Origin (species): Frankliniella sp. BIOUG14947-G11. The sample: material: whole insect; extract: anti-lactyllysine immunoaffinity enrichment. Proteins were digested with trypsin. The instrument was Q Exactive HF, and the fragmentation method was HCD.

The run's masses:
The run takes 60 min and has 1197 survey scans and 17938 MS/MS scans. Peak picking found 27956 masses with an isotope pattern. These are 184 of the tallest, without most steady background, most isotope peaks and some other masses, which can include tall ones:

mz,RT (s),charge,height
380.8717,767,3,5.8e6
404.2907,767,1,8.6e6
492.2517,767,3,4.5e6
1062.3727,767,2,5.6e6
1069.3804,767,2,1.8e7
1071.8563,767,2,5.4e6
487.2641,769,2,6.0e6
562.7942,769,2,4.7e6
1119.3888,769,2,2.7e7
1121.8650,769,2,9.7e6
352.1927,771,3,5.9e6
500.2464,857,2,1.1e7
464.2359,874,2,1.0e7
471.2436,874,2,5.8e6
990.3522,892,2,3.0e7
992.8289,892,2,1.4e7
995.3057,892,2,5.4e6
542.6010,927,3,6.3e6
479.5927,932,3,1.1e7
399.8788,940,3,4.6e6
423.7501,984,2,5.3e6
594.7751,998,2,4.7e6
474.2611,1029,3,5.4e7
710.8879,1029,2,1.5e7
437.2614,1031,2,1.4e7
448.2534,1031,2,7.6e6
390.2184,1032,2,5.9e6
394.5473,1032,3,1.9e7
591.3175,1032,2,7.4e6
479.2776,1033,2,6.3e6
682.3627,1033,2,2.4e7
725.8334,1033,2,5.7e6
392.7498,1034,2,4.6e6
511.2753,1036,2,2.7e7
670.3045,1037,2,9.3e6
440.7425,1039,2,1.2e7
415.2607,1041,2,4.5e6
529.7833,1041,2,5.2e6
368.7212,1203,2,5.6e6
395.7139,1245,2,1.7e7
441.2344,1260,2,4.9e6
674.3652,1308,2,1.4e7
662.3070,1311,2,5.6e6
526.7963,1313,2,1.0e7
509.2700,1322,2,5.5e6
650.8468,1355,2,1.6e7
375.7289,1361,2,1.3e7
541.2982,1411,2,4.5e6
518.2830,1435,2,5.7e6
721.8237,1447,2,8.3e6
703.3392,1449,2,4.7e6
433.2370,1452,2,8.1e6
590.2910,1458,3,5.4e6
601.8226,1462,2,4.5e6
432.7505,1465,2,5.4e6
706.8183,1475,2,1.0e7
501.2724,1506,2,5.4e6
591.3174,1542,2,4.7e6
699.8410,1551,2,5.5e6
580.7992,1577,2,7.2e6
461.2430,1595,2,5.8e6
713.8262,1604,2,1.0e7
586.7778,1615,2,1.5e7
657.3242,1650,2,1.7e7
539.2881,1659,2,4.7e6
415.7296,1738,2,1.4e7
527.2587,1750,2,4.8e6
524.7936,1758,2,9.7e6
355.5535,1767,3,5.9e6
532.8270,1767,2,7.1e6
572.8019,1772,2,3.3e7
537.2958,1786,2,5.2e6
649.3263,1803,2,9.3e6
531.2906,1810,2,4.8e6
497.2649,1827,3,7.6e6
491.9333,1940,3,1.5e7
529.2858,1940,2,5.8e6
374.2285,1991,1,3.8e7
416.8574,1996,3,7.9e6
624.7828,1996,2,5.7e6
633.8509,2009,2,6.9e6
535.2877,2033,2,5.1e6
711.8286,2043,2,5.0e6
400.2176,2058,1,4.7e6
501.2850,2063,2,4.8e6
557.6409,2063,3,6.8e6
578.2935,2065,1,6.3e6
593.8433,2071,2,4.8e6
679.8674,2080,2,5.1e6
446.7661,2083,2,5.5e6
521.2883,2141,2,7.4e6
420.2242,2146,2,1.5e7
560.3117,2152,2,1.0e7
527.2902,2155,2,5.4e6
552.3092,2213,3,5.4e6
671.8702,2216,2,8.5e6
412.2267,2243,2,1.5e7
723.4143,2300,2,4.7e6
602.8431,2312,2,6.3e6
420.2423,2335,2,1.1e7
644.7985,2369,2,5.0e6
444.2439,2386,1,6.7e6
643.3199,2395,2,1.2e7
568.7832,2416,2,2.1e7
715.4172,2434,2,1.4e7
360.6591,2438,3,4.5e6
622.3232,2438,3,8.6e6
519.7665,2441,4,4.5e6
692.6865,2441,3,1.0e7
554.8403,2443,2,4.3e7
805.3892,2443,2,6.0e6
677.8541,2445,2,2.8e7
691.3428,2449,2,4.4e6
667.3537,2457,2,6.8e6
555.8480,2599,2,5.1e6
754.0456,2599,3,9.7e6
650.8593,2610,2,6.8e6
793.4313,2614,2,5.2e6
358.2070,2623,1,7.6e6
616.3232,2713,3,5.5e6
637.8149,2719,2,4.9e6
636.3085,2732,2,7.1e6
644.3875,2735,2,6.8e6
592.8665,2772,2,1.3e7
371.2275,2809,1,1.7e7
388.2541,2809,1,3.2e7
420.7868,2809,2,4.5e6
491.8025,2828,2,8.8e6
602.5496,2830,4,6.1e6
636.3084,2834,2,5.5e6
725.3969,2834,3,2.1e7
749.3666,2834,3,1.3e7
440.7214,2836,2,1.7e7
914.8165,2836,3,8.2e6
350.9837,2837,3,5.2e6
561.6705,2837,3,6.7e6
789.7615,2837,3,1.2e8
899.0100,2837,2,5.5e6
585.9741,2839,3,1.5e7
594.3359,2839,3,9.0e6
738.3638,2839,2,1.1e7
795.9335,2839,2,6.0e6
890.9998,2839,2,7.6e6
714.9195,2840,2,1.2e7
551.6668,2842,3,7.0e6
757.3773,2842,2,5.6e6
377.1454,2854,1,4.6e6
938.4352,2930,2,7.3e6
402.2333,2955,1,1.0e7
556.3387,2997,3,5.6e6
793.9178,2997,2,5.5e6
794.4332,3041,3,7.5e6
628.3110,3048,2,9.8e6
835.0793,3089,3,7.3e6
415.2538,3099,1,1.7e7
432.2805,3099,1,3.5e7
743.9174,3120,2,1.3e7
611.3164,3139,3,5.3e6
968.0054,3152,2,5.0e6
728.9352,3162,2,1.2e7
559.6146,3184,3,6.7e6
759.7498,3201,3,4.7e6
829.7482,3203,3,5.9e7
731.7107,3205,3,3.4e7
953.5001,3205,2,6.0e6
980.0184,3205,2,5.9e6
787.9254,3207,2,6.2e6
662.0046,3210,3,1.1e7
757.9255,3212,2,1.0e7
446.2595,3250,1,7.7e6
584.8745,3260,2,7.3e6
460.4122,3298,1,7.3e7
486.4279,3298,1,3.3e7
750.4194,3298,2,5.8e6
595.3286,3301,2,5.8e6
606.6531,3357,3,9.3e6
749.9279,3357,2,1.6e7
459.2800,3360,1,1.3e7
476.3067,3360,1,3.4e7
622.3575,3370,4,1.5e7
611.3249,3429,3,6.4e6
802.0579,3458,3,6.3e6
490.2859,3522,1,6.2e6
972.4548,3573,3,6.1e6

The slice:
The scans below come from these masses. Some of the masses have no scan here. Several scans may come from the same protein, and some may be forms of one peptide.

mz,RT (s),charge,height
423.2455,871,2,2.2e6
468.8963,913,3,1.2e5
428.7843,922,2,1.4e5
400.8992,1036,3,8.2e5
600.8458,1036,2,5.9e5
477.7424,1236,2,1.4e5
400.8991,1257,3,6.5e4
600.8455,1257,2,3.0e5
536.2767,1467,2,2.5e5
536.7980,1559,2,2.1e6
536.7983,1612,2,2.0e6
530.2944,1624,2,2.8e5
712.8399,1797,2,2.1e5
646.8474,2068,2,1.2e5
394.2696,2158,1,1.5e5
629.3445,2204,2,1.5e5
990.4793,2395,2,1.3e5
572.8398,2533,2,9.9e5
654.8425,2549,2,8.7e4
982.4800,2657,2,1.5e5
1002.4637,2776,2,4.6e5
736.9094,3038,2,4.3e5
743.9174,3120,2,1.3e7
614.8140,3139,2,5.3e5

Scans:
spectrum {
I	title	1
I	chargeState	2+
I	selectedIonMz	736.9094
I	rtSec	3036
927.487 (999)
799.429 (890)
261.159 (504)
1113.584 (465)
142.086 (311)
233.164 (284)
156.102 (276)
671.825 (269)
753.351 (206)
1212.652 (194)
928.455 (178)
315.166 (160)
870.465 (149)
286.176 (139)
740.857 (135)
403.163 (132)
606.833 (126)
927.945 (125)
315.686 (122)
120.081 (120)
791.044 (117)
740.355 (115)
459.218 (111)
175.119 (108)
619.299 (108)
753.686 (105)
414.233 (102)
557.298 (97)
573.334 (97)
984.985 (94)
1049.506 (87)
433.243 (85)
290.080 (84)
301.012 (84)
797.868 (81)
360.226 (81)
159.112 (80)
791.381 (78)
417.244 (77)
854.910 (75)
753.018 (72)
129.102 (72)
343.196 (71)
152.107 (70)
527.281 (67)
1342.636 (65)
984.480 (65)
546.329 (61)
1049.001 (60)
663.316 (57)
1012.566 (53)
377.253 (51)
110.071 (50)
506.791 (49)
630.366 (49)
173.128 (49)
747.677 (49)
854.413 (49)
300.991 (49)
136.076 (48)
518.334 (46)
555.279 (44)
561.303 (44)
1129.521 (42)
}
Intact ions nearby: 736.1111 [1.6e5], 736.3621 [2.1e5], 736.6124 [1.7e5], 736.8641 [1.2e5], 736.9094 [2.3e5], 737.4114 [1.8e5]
Best match: LFVK[Carboxymethyl]GAPEGVLER - 75%
Peaks accounted for: {"175.119": "y1", "417.244": "y3", "573.334": "y5", "799.429": "y7", "870.465": "y8", "927.487": "y9", "1113.584": "y10", "557.298": "y10(2+)", "1212.652": "y11", "606.833": "y11(2+)", "261.159": "b2", "360.226": "b3", "546.329": "b4", "233.164": "a2", "518.334": "a4", "286.176": "int. VK[Carboxymethyl]", "315.166": "int. K[Carboxymethyl]GA", "343.196": "int. VK[Carboxymethyl]G", "414.233": "int. VK[Carboxymethyl]GA", "433.243": "int. FVK[Carboxymethyl]", "120.081": "immonium F"}

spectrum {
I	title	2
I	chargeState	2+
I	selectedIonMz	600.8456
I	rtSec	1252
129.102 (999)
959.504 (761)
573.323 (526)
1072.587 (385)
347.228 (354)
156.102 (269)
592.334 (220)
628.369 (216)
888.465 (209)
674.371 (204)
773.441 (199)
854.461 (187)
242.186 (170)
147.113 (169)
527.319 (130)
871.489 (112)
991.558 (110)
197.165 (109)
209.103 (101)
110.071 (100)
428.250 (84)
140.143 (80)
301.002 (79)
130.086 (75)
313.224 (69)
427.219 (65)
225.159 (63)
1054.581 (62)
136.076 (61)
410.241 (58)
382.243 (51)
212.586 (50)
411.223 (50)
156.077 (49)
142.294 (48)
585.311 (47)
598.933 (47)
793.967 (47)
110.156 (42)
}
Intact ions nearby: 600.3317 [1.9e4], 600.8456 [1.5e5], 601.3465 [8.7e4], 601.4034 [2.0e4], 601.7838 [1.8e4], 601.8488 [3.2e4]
Best match: KLADVTPEK[Lactyl]K - 90%
Peaks accounted for: {"147.113": "y1", "347.228": "y2", "573.323": "y4", "674.371": "y5", "773.441": "y6", "888.465": "y7", "959.504": "y8", "1072.587": "y9", "242.186": "b2", "313.224": "b3", "428.250": "b4", "527.319": "b5", "628.369": "b6", "854.461": "b8", "1054.581": "b9", "129.102": "y1-H2O", "130.086": "y1-NH3", "225.159": "b2-NH3", "410.241": "b4-H2O", "411.223": "b4-NH3", "592.334": "precursor-NH3(2+)", "427.219": "int. PEK[Lactyl]"}

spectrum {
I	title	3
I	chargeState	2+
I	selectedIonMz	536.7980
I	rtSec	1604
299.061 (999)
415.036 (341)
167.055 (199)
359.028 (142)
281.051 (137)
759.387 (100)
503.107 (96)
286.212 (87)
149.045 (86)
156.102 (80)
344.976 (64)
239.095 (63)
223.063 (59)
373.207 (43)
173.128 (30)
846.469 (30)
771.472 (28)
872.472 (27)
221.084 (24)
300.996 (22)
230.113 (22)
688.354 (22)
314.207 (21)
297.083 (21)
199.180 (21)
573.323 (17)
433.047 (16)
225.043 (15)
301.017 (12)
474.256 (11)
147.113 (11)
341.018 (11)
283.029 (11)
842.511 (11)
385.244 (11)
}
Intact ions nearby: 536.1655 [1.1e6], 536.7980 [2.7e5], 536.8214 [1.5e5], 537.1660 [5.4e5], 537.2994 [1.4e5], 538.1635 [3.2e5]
Best match: K[Lactyl]LADVTPEK - 40%
Peaks accounted for: {"147.113": "y1", "373.207": "y3", "474.256": "y4", "573.323": "y5", "688.354": "y6", "759.387": "y7", "872.472": "y8", "314.207": "b2", "385.244": "b3", "173.128": "a1", "286.212": "a2"}

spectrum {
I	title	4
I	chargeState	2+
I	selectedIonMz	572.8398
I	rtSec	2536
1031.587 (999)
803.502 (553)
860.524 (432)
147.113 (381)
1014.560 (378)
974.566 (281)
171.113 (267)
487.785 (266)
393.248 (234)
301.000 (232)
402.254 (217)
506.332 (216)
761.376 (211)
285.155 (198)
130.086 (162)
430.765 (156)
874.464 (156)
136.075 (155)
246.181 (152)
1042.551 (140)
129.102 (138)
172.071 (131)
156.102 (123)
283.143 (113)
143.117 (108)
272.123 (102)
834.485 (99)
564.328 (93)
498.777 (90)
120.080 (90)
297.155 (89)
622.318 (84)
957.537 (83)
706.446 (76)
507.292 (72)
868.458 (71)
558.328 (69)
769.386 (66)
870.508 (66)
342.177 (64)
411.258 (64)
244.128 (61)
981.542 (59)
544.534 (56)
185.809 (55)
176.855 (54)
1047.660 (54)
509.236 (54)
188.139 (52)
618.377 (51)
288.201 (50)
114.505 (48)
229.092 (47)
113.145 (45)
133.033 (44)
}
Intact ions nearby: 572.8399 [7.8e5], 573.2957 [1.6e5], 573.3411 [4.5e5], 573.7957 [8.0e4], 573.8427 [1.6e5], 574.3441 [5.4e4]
Best match: IGNGPK[Lactyl]LFVK - 90%
Peaks accounted for: {"147.113": "y1", "246.181": "y2", "393.248": "y3", "506.332": "y4", "706.446": "y5", "803.502": "y6", "402.254": "y6(2+)", "860.524": "y7", "430.765": "y7(2+)", "974.566": "y8", "487.785": "y8(2+)", "1031.587": "y9", "171.113": "b2", "285.155": "b3", "342.177": "b4", "129.102": "y1-H2O", "130.086": "y1-NH3", "957.537": "y8-NH3", "1014.560": "y9-NH3", "622.318": "b6-NH3", "981.542": "b9-NH3", "143.117": "a2", "564.328": "precursor-NH3(2+)", "172.071": "int. GN", "229.092": "int. GNG", "411.258": "int. PK[Lactyl]L", "558.328": "int. PK[Lactyl]LF", "120.080": "immonium F"}

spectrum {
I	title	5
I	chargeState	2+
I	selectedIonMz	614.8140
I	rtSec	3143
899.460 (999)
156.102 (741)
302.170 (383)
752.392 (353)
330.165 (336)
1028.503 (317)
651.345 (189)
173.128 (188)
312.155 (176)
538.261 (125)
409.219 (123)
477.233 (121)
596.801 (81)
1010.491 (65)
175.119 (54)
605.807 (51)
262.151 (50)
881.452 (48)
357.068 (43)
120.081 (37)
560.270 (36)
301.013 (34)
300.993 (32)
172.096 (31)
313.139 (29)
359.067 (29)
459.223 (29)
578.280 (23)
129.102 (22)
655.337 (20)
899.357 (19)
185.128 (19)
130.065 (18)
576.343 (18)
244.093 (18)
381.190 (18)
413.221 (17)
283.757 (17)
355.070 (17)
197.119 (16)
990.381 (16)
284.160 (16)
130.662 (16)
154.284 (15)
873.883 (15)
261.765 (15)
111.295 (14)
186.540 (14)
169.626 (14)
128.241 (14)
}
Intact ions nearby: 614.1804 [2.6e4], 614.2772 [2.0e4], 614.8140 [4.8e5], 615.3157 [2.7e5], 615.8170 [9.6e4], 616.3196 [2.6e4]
Best match: K[Lactyl]EFTLEFSR - 90%
Peaks accounted for: {"175.119": "y1", "262.151": "y2", "409.219": "y3", "538.261": "y4", "651.345": "y5", "752.392": "y6", "899.460": "y7", "1028.503": "y8", "330.165": "b2", "477.233": "b3", "578.280": "b4", "881.452": "y7-H2O", "1010.491": "y8-H2O", "312.155": "b2-H2O", "313.139": "b2-NH3", "459.223": "b3-H2O", "560.270": "b4-H2O", "173.128": "a1", "302.170": "a2", "605.807": "precursor-H2O(2+)", "120.081": "immonium F"}

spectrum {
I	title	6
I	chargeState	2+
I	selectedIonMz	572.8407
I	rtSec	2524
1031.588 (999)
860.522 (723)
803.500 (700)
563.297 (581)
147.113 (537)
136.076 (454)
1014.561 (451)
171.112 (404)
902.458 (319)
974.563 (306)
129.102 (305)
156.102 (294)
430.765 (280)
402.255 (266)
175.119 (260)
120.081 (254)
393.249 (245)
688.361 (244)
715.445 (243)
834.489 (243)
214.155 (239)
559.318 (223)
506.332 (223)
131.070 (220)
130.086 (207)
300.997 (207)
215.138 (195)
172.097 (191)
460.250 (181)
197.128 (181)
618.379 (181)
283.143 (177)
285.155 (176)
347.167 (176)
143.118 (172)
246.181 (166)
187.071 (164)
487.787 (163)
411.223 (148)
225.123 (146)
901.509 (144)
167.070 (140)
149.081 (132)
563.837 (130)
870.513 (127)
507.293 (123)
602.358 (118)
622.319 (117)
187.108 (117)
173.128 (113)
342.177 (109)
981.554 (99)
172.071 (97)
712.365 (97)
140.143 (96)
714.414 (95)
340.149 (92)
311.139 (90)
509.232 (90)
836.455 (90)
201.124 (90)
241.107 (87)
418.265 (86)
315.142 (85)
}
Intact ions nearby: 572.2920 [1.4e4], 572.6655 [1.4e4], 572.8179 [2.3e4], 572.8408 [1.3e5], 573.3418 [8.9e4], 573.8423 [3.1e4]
The same precursor as scan 4 and at about the same time. The peaks in common include scan 4's y4, y6, y6(2+), y7, y7(2+), y8, y8(2+) and y9.
Best match: IGNGPK[Lactyl]LFVK - 90%
Peaks accounted for: {"147.113": "y1", "246.181": "y2", "393.249": "y3", "506.332": "y4", "803.500": "y6", "402.255": "y6(2+)", "860.522": "y7", "430.765": "y7(2+)", "974.563": "y8", "487.787": "y8(2+)", "1031.588": "y9", "171.112": "b2", "285.155": "b3", "342.177": "b4", "129.102": "y1-H2O", "130.086": "y1-NH3", "1014.561": "y9-NH3", "622.319": "b6-NH3", "143.118": "a2", "563.837": "precursor-H2O(2+)", "172.071": "int. GN", "120.081": "immonium F"}

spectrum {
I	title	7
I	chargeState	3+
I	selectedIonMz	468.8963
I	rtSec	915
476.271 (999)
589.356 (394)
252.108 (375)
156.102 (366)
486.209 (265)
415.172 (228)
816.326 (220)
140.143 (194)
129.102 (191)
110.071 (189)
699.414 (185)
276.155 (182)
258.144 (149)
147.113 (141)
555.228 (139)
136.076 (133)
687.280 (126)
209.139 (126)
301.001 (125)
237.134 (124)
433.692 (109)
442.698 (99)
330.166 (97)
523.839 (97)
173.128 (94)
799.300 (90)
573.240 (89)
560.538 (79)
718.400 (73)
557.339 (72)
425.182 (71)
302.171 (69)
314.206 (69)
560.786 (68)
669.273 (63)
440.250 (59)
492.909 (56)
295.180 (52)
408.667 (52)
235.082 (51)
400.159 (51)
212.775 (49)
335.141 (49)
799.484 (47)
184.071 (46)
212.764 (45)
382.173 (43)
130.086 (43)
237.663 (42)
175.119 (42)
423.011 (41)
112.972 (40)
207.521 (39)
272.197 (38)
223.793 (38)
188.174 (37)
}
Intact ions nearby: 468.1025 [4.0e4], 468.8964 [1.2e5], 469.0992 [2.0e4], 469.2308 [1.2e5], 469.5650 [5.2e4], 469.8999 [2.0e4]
Best match: NHYASNEIK[Lactyl]EK - 90%
Peaks accounted for: {"147.113": "y1", "276.155": "y2", "476.271": "y3", "589.356": "y4", "295.180": "y4(2+)", "718.400": "y5", "252.108": "b2", "415.172": "b3", "486.209": "b4", "573.240": "b5", "687.280": "b6", "816.326": "b7", "408.667": "b7(2+)", "129.102": "y1-H2O", "130.086": "y1-NH3", "258.144": "y2-H2O", "235.082": "b2-NH3", "555.228": "b5-H2O", "669.273": "b6-H2O", "335.141": "b6-H2O(2+)", "799.300": "b7-NH3", "302.171": "int. K[Lactyl]E-CO", "314.206": "int. IK[Lactyl]", "330.166": "int. K[Lactyl]E", "110.071": "immonium H", "136.076": "immonium Y"}

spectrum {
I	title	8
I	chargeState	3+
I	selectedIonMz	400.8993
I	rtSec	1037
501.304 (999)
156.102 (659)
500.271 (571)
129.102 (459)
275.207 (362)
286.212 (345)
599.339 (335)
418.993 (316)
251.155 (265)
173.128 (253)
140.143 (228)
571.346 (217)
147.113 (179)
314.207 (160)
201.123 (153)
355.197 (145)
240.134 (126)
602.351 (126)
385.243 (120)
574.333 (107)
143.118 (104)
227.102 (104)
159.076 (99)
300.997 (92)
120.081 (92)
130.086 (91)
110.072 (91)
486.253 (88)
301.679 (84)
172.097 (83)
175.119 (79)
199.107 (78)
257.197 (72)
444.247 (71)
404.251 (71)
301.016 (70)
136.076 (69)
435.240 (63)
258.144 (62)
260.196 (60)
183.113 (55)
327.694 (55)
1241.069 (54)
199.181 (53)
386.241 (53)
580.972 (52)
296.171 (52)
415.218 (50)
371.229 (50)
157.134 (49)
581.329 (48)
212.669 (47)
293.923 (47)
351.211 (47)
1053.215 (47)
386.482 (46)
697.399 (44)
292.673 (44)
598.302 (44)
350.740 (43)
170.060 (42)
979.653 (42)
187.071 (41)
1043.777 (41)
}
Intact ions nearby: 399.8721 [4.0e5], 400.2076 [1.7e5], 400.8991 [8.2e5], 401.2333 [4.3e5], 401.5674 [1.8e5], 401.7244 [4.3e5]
Best match: K[Lactyl]LADVTPEKK - 90%
Peaks accounted for: {"147.113": "y1", "275.207": "y2", "404.251": "y3", "501.304": "y4", "251.155": "y4(2+)", "602.351": "y5", "301.679": "y5(2+)", "351.211": "y6(2+)", "444.247": "y8(2+)", "314.207": "b2", "385.243": "b3", "500.271": "b4", "599.339": "b5", "129.102": "y1-H2O", "130.086": "y1-NH3", "257.197": "y2-H2O", "386.241": "y3-H2O", "292.673": "y5-H2O(2+)", "435.240": "y8-H2O(2+)", "581.329": "b5-H2O", "173.128": "a1", "286.212": "a2", "571.346": "a5", "159.076": "int. AD-CO", "183.113": "int. VT-H2O", "187.071": "int. AD", "199.107": "int. TP", "201.123": "int. VT", "227.102": "int. PE", "240.134": "int. EK-H2O", "258.144": "int. EK", "355.197": "int. PEK"}

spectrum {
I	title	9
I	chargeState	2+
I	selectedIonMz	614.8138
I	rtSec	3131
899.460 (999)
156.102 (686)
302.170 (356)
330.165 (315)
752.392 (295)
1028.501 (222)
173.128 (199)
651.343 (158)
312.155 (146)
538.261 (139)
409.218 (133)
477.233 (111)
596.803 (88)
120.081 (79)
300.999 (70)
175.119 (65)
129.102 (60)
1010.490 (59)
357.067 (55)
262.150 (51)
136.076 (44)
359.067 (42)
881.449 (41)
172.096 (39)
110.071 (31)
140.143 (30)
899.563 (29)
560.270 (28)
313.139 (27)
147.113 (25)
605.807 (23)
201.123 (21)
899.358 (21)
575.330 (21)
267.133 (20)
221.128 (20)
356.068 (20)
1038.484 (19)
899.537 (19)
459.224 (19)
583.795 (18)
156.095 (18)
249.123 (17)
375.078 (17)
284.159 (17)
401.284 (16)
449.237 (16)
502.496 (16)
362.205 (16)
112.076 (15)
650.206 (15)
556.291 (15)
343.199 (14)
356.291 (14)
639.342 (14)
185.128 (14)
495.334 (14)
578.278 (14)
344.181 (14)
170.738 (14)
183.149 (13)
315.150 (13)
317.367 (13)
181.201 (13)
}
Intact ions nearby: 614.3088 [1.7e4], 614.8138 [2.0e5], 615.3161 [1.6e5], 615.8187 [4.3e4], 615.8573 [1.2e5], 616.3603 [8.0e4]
The same precursor as scan 5 and at about the same time. Recurring here: that scan's y1, y2, y3, y4, y5, y6, y7 and y8.
Best match: K[Lactyl]EFTLEFSR - 90%
Peaks accounted for: {"175.119": "y1", "262.150": "y2", "409.218": "y3", "538.261": "y4", "651.343": "y5", "752.392": "y6", "899.460": "y7", "1028.501": "y8", "330.165": "b2", "477.233": "b3", "578.278": "b4", "881.449": "y7-H2O", "1010.490": "y8-H2O", "312.155": "b2-H2O", "313.139": "b2-NH3", "459.224": "b3-H2O", "560.270": "b4-H2O", "173.128": "a1", "302.170": "a2", "449.237": "a3", "605.807": "precursor-H2O(2+)", "221.128": "int. FT-CO", "249.123": "int. FT", "344.181": "int. TLE", "362.205": "int. FTL", "120.081": "immonium F"}

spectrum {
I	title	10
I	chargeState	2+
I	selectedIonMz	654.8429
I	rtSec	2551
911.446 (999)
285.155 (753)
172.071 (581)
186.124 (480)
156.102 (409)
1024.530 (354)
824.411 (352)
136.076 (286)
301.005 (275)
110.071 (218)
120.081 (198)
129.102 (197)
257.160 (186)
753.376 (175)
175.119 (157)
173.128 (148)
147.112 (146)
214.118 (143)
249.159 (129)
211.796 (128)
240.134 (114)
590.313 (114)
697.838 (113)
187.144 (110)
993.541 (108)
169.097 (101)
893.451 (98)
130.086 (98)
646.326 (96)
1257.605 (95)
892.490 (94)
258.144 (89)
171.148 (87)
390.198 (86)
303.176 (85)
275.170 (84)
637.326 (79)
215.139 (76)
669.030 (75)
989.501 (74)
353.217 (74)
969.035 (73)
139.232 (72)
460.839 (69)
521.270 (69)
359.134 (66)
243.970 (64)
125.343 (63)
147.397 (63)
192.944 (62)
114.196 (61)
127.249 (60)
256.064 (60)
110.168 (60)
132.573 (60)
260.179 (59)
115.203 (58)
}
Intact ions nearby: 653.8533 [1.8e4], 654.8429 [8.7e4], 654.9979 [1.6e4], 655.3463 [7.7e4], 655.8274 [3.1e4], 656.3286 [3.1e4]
Best match: GNLLSAYK[Lactyl]DQK - 90%
Peaks accounted for: {"147.112": "y1", "275.170": "y2", "390.198": "y3", "590.313": "y4", "753.376": "y5", "824.411": "y6", "911.446": "y7", "1024.530": "y8", "172.071": "b2", "285.155": "b3", "129.102": "y1-H2O", "130.086": "y1-NH3", "258.144": "y2-NH3", "257.160": "a3", "646.326": "precursor-NH3(2+)", "136.076": "immonium Y"}

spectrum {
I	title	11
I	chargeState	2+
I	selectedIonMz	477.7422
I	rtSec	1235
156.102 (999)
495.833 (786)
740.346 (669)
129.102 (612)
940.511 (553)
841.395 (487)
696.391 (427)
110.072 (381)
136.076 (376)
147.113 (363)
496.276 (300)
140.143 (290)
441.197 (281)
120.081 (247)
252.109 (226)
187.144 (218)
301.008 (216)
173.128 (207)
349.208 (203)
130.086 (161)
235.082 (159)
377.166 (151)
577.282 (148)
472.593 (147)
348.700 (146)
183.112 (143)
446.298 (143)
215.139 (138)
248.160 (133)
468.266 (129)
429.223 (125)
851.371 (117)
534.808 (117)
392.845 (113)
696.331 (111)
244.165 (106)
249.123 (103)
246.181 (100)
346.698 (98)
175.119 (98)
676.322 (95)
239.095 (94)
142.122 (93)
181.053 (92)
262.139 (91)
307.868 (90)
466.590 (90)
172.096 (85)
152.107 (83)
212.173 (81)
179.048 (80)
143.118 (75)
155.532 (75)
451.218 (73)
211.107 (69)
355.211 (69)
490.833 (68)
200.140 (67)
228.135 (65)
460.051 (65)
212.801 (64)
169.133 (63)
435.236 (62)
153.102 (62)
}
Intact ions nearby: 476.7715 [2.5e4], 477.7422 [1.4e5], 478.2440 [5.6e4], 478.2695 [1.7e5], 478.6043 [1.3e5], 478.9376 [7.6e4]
Best match: LTYK[Lactyl]DDK - 90%
Peaks accounted for: {"147.113": "y1", "262.139": "y2", "377.166": "y3", "577.282": "y4", "740.346": "y5", "841.395": "y6", "215.139": "b2", "129.102": "y1-H2O", "130.086": "y1-NH3", "676.322": "b5-NH3", "187.144": "a2", "136.076": "immonium Y"}

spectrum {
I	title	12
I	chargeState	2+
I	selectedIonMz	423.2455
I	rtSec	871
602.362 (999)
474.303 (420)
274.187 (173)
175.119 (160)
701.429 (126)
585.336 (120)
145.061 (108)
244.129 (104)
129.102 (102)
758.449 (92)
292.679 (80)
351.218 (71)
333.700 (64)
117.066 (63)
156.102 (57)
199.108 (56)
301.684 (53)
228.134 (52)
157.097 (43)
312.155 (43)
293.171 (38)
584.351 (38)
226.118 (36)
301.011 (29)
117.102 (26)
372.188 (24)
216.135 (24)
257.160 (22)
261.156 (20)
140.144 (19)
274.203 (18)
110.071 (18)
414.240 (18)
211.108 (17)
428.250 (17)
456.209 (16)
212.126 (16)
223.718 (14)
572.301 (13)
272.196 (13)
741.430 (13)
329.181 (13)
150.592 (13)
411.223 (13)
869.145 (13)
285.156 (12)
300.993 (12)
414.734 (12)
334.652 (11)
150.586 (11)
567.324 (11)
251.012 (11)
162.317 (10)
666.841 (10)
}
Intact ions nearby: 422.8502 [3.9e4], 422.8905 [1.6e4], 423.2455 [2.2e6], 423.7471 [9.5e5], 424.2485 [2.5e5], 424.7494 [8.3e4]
Best match: SGVQK[Lactyl]VR - 90%
Peaks accounted for: {"175.119": "y1", "274.187": "y2", "474.303": "y3", "602.362": "y4", "301.684": "y4(2+)", "701.429": "y5", "351.218": "y5(2+)", "758.449": "y6", "145.061": "b2", "244.129": "b3", "372.188": "b4", "572.301": "b5", "257.160": "y2-NH3", "584.351": "y4-H2O", "585.336": "y4-NH3", "293.171": "y4-NH3(2+)", "741.430": "y6-NH3", "226.118": "b3-H2O", "117.066": "a2", "216.135": "a3", "414.240": "precursor-H2O(2+)", "414.734": "precursor-NH3(2+)", "129.102": "int. GV-CO", "157.097": "int. GV", "228.134": "int. VQ", "285.156": "int. GVQ", "329.181": "int. QK[Lactyl]", "428.250": "int. VQK[Lactyl]"}

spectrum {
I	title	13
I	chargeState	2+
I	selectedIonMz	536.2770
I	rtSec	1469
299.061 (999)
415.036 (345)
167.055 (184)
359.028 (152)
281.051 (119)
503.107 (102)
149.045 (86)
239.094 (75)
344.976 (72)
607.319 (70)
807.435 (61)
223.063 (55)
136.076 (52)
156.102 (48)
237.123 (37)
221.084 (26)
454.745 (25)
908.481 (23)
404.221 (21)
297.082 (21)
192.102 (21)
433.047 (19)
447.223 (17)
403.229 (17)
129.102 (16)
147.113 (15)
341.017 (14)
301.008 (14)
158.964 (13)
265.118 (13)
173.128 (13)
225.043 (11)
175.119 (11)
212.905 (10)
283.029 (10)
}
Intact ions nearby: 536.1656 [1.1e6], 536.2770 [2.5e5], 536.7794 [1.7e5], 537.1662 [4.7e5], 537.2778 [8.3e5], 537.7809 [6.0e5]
Best match: YTK[Lactyl]GFGQAK - 40%
Peaks accounted for: {"147.113": "y1", "403.229": "y4", "607.319": "y6", "807.435": "y7", "404.221": "y7(2+)", "908.481": "y8", "454.745": "y8(2+)", "265.118": "b2", "129.102": "y1-H2O", "447.223": "b3-H2O", "237.123": "a2", "136.076": "immonium Y"}

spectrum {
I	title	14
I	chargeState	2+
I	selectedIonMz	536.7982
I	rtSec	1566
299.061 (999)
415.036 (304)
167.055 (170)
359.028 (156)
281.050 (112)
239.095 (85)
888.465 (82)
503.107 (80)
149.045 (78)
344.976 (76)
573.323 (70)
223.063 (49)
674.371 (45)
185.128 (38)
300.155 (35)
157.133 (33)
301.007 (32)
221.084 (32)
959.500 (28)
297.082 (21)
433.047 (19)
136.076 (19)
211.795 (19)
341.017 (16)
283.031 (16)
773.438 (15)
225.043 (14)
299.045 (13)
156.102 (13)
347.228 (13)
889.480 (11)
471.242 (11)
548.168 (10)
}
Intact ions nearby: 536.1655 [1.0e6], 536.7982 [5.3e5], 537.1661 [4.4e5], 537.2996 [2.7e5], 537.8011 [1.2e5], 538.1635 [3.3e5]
Best match: LADVTPEK[Lactyl]K - 35%; LADVTPEKK[Lactyl] - 5%
Localization is not certain.
Peaks accounted for, assuming the first: {"347.228": "y2", "573.323": "y4", "674.371": "y5", "773.438": "y6", "888.465": "y7", "959.500": "y8", "185.128": "b2", "300.155": "b3", "157.133": "a2"}

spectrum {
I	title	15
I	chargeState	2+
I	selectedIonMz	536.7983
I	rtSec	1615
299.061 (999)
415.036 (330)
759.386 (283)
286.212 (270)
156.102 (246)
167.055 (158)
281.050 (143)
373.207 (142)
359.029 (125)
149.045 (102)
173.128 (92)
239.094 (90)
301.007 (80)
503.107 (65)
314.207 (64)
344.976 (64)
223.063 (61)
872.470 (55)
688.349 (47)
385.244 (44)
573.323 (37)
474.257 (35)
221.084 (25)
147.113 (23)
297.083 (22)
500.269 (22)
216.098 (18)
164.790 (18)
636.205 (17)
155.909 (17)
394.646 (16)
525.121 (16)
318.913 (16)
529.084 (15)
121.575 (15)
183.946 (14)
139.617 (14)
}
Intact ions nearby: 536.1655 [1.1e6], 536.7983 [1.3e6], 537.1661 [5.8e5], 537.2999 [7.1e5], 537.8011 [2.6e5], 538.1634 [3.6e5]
Compared with scan 8, this peptide measures about 128.09 Da lighter. Shared peaks include that scan's b2, b3, b4 and y1. Shifted by that mass: that scan's y4 to 373.207 (y3 here), y5 to 474.257 (y4 here).
Best match: K[Lactyl]LADVTPEK - 90%
Peaks accounted for: {"147.113": "y1", "373.207": "y3", "474.257": "y4", "573.323": "y5", "688.349": "y6", "759.386": "y7", "872.470": "y8", "314.207": "b2", "385.244": "b3", "500.269": "b4", "173.128": "a1", "286.212": "a2"}

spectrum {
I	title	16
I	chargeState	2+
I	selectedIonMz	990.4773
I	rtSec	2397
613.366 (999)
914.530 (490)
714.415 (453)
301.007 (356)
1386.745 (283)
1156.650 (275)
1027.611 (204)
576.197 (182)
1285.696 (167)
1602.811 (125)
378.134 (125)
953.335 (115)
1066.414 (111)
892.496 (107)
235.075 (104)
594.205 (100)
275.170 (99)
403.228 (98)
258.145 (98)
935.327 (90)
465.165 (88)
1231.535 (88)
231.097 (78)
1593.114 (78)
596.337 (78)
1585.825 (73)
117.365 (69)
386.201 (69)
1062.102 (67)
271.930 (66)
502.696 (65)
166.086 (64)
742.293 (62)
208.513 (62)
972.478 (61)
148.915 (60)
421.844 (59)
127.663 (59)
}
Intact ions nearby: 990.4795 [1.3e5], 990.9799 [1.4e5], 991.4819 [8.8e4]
Best match: TEM[Oxidation]SETEEIK[Lactyl]TPLQQK - 90%
Peaks accounted for: {"275.170": "y2", "403.228": "y3", "613.366": "y5", "714.415": "y6", "914.530": "y7", "1027.611": "y8", "1156.650": "y9", "1285.696": "y10", "1386.745": "y11", "1602.811": "y13", "231.097": "b2", "378.134": "b3", "465.165": "b4", "594.205": "b5", "953.335": "b8", "1066.414": "b9", "258.145": "y2-NH3", "386.201": "y3-NH3", "596.337": "y5-NH3", "576.197": "b5-H2O", "935.327": "b8-H2O", "235.075": "int. M[Oxidation]S"}

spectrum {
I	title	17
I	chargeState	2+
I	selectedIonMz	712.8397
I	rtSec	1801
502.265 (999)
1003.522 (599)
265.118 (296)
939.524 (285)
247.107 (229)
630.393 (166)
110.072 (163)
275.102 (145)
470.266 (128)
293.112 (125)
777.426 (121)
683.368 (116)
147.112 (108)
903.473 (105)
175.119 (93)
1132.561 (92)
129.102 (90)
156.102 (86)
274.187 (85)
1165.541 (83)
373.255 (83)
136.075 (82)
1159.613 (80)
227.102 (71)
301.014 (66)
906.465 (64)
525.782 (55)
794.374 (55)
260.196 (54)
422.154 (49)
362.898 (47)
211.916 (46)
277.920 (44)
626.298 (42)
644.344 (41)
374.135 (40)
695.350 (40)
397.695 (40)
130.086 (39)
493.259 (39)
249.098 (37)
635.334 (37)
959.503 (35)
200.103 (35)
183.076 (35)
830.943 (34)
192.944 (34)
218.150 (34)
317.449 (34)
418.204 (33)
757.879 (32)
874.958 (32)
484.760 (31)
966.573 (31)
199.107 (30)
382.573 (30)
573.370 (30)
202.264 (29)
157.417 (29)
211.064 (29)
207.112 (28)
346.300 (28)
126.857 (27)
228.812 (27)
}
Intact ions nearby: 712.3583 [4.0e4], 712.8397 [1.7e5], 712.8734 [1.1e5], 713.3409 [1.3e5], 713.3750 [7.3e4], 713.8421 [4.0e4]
Best match: EYEPEM[Oxidation]GK[Lactyl]VVR - 90%
Peaks accounted for: {"175.119": "y1", "274.187": "y2", "373.255": "y3", "573.370": "y4", "630.393": "y5", "777.426": "y6", "906.465": "y7", "1003.522": "y8", "502.265": "y8(2+)", "1132.561": "y9", "293.112": "b2", "422.154": "b3", "939.524": "y8-CH4SO", "470.266": "y8-CH4SO(2+)", "493.259": "y8-H2O(2+)", "275.102": "b2-H2O", "265.118": "a2", "199.107": "int. EP-CO", "227.102": "int. EP", "374.135": "int. PEM[Oxidation]", "136.075": "immonium Y"}

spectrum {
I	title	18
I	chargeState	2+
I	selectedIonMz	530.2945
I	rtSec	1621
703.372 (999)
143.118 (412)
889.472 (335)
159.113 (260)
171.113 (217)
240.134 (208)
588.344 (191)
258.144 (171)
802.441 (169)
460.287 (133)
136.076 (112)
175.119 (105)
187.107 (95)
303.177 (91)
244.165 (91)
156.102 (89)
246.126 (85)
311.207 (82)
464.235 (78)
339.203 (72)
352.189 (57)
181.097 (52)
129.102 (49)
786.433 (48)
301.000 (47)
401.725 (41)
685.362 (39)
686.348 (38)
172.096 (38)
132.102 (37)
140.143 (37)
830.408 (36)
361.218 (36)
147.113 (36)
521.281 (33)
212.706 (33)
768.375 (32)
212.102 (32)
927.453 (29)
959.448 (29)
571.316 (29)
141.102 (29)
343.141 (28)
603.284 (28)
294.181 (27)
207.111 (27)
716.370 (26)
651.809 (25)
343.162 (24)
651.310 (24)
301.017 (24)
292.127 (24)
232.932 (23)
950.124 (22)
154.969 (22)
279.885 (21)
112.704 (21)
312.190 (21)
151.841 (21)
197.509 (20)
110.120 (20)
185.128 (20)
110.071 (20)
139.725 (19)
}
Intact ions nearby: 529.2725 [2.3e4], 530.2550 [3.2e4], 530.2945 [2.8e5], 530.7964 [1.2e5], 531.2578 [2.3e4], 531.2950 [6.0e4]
Best match: GLSVDQVK[Carboxymethyl]R - 75%
Peaks accounted for: {"175.119": "y1", "361.218": "y2", "460.287": "y3", "588.344": "y4", "703.372": "y5", "352.189": "y5(2+)", "802.441": "y6", "401.725": "y6(2+)", "889.472": "y7", "171.113": "b2", "258.144": "b3", "571.316": "y4-NH3", "685.362": "y5-H2O", "686.348": "y5-NH3", "240.134": "b3-H2O", "339.203": "b4-H2O", "143.118": "a2", "159.113": "int. SV-CO", "187.107": "int. SV", "343.162": "int. VDQ"}

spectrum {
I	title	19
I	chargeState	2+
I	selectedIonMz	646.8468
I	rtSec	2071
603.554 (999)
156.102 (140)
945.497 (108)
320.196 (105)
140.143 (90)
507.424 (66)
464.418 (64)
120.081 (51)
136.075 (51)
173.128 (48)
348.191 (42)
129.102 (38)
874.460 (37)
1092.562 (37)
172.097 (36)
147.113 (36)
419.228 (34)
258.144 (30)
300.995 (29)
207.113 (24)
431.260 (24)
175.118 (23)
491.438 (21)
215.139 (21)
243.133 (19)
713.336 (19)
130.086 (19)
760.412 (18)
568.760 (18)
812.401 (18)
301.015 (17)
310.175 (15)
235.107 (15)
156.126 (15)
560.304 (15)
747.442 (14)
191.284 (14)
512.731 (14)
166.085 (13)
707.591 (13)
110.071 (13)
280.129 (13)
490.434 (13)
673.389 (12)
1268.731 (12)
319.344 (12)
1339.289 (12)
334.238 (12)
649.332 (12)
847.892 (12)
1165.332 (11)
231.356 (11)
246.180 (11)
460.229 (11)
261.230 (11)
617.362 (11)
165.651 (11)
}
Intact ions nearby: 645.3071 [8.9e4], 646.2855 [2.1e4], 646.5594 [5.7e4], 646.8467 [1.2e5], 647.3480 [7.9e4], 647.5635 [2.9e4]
Best match: K[Lactyl]FANSLEGVQK - 90%
Peaks accounted for: {"147.113": "y1", "431.260": "y4", "560.304": "y5", "673.389": "y6", "760.412": "y7", "874.460": "y8", "945.497": "y9", "1092.562": "y10", "348.191": "b2", "419.228": "b3", "460.229": "b8(2+)", "129.102": "y1-H2O", "130.086": "y1-NH3", "258.144": "y2-NH3", "173.128": "a1", "320.196": "a2", "120.081": "immonium F"}

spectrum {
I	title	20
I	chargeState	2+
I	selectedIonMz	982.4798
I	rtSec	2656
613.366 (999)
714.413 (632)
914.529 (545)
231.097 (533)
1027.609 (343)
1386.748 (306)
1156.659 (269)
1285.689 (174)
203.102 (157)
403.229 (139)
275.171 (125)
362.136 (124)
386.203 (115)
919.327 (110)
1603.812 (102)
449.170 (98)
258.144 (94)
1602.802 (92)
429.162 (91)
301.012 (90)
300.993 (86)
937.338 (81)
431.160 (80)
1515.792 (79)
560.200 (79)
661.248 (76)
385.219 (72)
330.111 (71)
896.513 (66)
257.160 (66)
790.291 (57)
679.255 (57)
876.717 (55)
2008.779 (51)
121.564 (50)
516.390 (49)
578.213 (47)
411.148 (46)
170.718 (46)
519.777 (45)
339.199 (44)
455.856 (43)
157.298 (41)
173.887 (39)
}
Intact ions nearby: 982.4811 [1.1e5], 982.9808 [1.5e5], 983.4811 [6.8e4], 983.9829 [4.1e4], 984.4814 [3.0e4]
Against scan 16, this peptide measures about 16.00 Da lighter. Shared peaks include that scan's y5, y6, y7, y8, y9, y10, y11 and y13. Shifted by that mass: scan 16's b3 to 362.136, b4 to 449.170, b5 to 578.213, b8 to 937.338.
Best match: TEMSETEEIK[Lactyl]TPLQQK - 90%
Peaks accounted for: {"275.171": "y2", "403.229": "y3", "613.366": "y5", "714.413": "y6", "914.529": "y7", "1027.609": "y8", "1156.659": "y9", "1285.689": "y10", "1386.748": "y11", "1515.792": "y12", "1602.802": "y13", "231.097": "b2", "362.136": "b3", "449.170": "b4", "578.213": "b5", "679.255": "b6", "937.338": "b8", "257.160": "y2-H2O", "258.144": "y2-NH3", "385.219": "y3-H2O", "386.203": "y3-NH3", "896.513": "y7-H2O", "431.160": "b4-H2O", "560.200": "b5-H2O", "661.248": "b6-H2O", "790.291": "b7-H2O", "919.327": "b8-H2O", "203.102": "a2", "339.199": "int. PLQ", "1603.812": "y13 iso1"}

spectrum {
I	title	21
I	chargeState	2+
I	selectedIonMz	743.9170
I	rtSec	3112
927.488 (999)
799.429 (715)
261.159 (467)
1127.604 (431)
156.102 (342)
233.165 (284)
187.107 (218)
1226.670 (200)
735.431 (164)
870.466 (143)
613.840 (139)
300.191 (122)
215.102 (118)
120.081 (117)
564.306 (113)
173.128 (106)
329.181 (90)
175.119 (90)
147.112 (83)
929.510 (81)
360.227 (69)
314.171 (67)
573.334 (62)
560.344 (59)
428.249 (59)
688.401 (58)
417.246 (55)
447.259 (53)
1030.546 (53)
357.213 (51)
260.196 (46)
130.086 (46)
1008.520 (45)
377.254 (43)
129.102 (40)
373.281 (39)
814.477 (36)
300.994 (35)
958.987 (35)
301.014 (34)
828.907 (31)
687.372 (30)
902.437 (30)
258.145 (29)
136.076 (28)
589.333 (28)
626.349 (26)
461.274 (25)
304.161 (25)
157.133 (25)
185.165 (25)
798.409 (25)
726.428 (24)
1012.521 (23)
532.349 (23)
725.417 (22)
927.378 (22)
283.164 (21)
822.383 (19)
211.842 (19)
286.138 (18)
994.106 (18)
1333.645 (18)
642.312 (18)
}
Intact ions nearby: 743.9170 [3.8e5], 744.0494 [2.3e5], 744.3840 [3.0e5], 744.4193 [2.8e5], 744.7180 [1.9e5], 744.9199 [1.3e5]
Best match: LFVK[Lactyl]GAPEGVLER - 90%
Peaks accounted for: {"175.119": "y1", "304.161": "y2", "417.246": "y3", "573.334": "y5", "799.429": "y7", "870.466": "y8", "927.488": "y9", "1127.604": "y10", "564.306": "y10(2+)", "1226.670": "y11", "613.840": "y11(2+)", "687.372": "y12(2+)", "261.159": "b2", "360.227": "b3", "560.344": "b4", "688.401": "b6", "233.165": "a2", "532.349": "a4", "258.145": "int. K[Lactyl]G", "286.138": "int. EGV", "300.191": "int. VK[Lactyl]", "329.181": "int. K[Lactyl]GA", "357.213": "int. VK[Lactyl]G", "428.249": "int. VK[Lactyl]GA", "447.259": "int. FVK[Lactyl]", "120.081": "immonium F"}

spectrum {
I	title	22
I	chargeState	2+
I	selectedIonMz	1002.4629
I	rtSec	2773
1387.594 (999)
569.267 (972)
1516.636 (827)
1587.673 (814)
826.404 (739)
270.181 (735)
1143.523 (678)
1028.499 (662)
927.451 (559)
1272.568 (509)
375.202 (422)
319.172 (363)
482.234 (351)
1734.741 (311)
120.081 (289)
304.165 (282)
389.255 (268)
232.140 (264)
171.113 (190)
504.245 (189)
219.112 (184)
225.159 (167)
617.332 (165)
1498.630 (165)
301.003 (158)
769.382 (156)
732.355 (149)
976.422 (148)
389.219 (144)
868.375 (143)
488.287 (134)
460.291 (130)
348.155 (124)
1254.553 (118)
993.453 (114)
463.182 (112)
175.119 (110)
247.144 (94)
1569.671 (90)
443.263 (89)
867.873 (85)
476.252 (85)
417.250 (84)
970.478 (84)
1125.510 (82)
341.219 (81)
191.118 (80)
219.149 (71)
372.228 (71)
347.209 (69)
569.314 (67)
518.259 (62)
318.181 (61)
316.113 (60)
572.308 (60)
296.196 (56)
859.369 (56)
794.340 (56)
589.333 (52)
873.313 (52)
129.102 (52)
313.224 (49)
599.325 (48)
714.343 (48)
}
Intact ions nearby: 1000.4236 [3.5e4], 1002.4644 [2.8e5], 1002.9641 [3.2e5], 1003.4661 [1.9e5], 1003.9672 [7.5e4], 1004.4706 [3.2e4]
Best match: IGVFAEDEDTTGK[Lactyl]SYSGR - 90%
Peaks accounted for: {"175.119": "y1", "232.140": "y2", "319.172": "y3", "482.234": "y4", "569.267": "y5", "769.382": "y6", "826.404": "y7", "927.451": "y8", "1028.499": "y9", "1143.523": "y10", "1272.568": "y11", "1387.594": "y12", "1516.636": "y13", "1587.673": "y14", "794.340": "y14(2+)", "1734.741": "y15", "867.873": "y15(2+)", "171.113": "b2", "270.181": "b3", "417.250": "b4", "488.287": "b5", "617.332": "b6", "732.355": "b7", "976.422": "b9", "1125.510": "y10-H2O", "1254.553": "y11-H2O", "1498.630": "y13-H2O", "1569.671": "y14-H2O", "859.369": "y15-NH3(2+)", "714.343": "b7-H2O", "389.255": "a4", "460.291": "a5", "589.333": "a6", "993.453": "precursor-H2O(2+)", "191.118": "int. FA-CO", "219.112": "int. FA", "219.149": "int. VF-CO", "247.144": "int. VF", "304.165": "int. GVF", "316.113": "int. AED", "318.181": "int. VFA", "348.155": "int. FAE", "375.202": "int. GVFA", "463.182": "int. FAED", "120.081": "immonium F", "868.375": "y15(2+) iso1"}

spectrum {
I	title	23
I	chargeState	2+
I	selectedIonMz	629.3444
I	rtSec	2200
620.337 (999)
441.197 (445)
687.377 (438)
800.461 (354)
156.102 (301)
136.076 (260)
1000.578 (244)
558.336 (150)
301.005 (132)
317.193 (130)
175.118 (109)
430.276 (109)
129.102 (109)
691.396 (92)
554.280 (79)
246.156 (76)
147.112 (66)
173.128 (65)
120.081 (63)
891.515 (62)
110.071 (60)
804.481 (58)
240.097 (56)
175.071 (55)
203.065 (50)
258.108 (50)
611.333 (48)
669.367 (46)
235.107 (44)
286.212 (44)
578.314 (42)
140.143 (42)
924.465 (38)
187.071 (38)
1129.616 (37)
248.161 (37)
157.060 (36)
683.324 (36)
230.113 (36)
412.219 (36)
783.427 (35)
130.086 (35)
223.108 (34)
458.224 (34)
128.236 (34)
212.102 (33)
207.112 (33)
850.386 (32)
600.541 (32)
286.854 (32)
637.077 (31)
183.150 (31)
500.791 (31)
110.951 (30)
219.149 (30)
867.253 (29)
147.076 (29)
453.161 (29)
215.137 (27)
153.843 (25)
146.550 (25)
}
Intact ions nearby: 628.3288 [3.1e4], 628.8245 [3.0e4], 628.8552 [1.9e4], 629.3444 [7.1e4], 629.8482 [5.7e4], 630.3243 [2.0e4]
Best match: QEK[Lactyl]LEQLAAR - 90%
Peaks accounted for: {"175.118": "y1", "246.156": "y2", "317.193": "y3", "430.276": "y4", "558.336": "y5", "687.377": "y6", "800.461": "y7", "1000.578": "y8", "500.791": "y8(2+)", "1129.616": "y9", "258.108": "b2", "458.224": "b3", "669.367": "y6-H2O", "783.427": "y7-NH3", "240.097": "b2-H2O", "441.197": "b3-NH3", "554.280": "b4-NH3", "683.324": "b5-NH3", "924.465": "b7-NH3", "230.113": "a2", "620.337": "precursor-H2O(2+)"}

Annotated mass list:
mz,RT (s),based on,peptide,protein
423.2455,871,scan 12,SGVQK[Lactyl]VR,Calcium-transporting ATPase (A0A6J1T0Z0)
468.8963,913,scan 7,NHYASNEIK[Lactyl]EK,Spectrin beta chain (A0A9C6XBU1)
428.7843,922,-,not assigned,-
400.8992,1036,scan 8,K[Lactyl]LADVTPEKK,Calcium-transporting ATPase (A0A6J1T0Z0)
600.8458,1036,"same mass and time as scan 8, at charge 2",K[Lactyl]LADVTPEKK,Calcium-transporting ATPase (A0A6J1T0Z0)
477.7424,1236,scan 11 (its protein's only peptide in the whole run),LTYK[Lactyl]DDK,Opioid-binding protein/cell adhesion molecule (A0A6J1S6Q6) (rests on one peptide)
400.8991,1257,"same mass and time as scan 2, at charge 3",KLADVTPEK[Lactyl]K,Calcium-transporting ATPase (A0A6J1T0Z0)
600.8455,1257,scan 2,KLADVTPEK[Lactyl]K,Calcium-transporting ATPase (A0A6J1T0Z0)
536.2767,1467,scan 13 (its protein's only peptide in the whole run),YTK[Lactyl]GFGQAK (only a guess),"Hydroxymethylglutaryl-CoA synthase (A0A9C6X182), if the peptide is right (rests on one peptide)"
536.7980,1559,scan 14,LADVTPEK[Lactyl]K (only a guess),"Calcium-transporting ATPase (A0A6J1T0Z0), if the peptide is right"
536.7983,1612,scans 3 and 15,K[Lactyl]LADVTPEK,Calcium-transporting ATPase (A0A6J1T0Z0)
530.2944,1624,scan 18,GLSVDQVK[Carboxymethyl]R (uncertain),"Calcium-transporting ATPase (A0A6J1T0Z0), if the peptide is right"
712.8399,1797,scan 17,EYEPEM[Oxidation]GK[Lactyl]VVR,Calcium-transporting ATPase (A0A6J1T0Z0)
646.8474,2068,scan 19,K[Lactyl]FANSLEGVQK,Spectrin beta chain (A0A9C6XBU1)
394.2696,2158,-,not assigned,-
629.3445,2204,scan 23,QEK[Lactyl]LEQLAAR,Spectrin beta chain (A0A9C6XBU1)
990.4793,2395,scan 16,TEM[Oxidation]SETEEIK[Lactyl]TPLQQK,Calcium-transporting ATPase (A0A6J1T0Z0)
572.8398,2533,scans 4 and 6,IGNGPK[Lactyl]LFVK,Calcium-transporting ATPase (A0A6J1T0Z0)
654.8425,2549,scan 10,GNLLSAYK[Lactyl]DQK,Spectrin beta chain (A0A9C6XBU1)
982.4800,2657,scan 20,TEMSETEEIK[Lactyl]TPLQQK,Calcium-transporting ATPase (A0A6J1T0Z0)
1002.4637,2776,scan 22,IGVFAEDEDTTGK[Lactyl]SYSGR,Calcium-transporting ATPase (A0A6J1T0Z0)
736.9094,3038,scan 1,LFVK[Carboxymethyl]GAPEGVLER (uncertain),"Calcium-transporting ATPase (A0A6J1T0Z0), if the peptide is right"
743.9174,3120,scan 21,LFVK[Lactyl]GAPEGVLER,Calcium-transporting ATPase (A0A6J1T0Z0)
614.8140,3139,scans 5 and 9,K[Lactyl]EFTLEFSR,Calcium-transporting ATPase (A0A6J1T0Z0)

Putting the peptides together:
- Scans 2, 4, 5, 6, 8, 9, 12, 15, 16, 17, 20, 21 and 22: 9 peptides of Calcium-transporting ATPase (LOC113212421, A0A6J1T0Z0, Frankliniella occidentalis). These scans cover residues 121-131, 135-141, 237-252, 481-489, 506-524, 639-656 and 990-999 of its 1001 residues. Scans 1, 3, 14 and 18 may belong here too.
- Scans 7, 10, 19 and 23: 4 peptides of Spectrin beta chain (LOC113203990, A0A9C6XBU1, Frankliniella occidentalis). These scans cover residues 323-333, 411-420, 1982-1992 and 2297-2307 of its 2410 residues.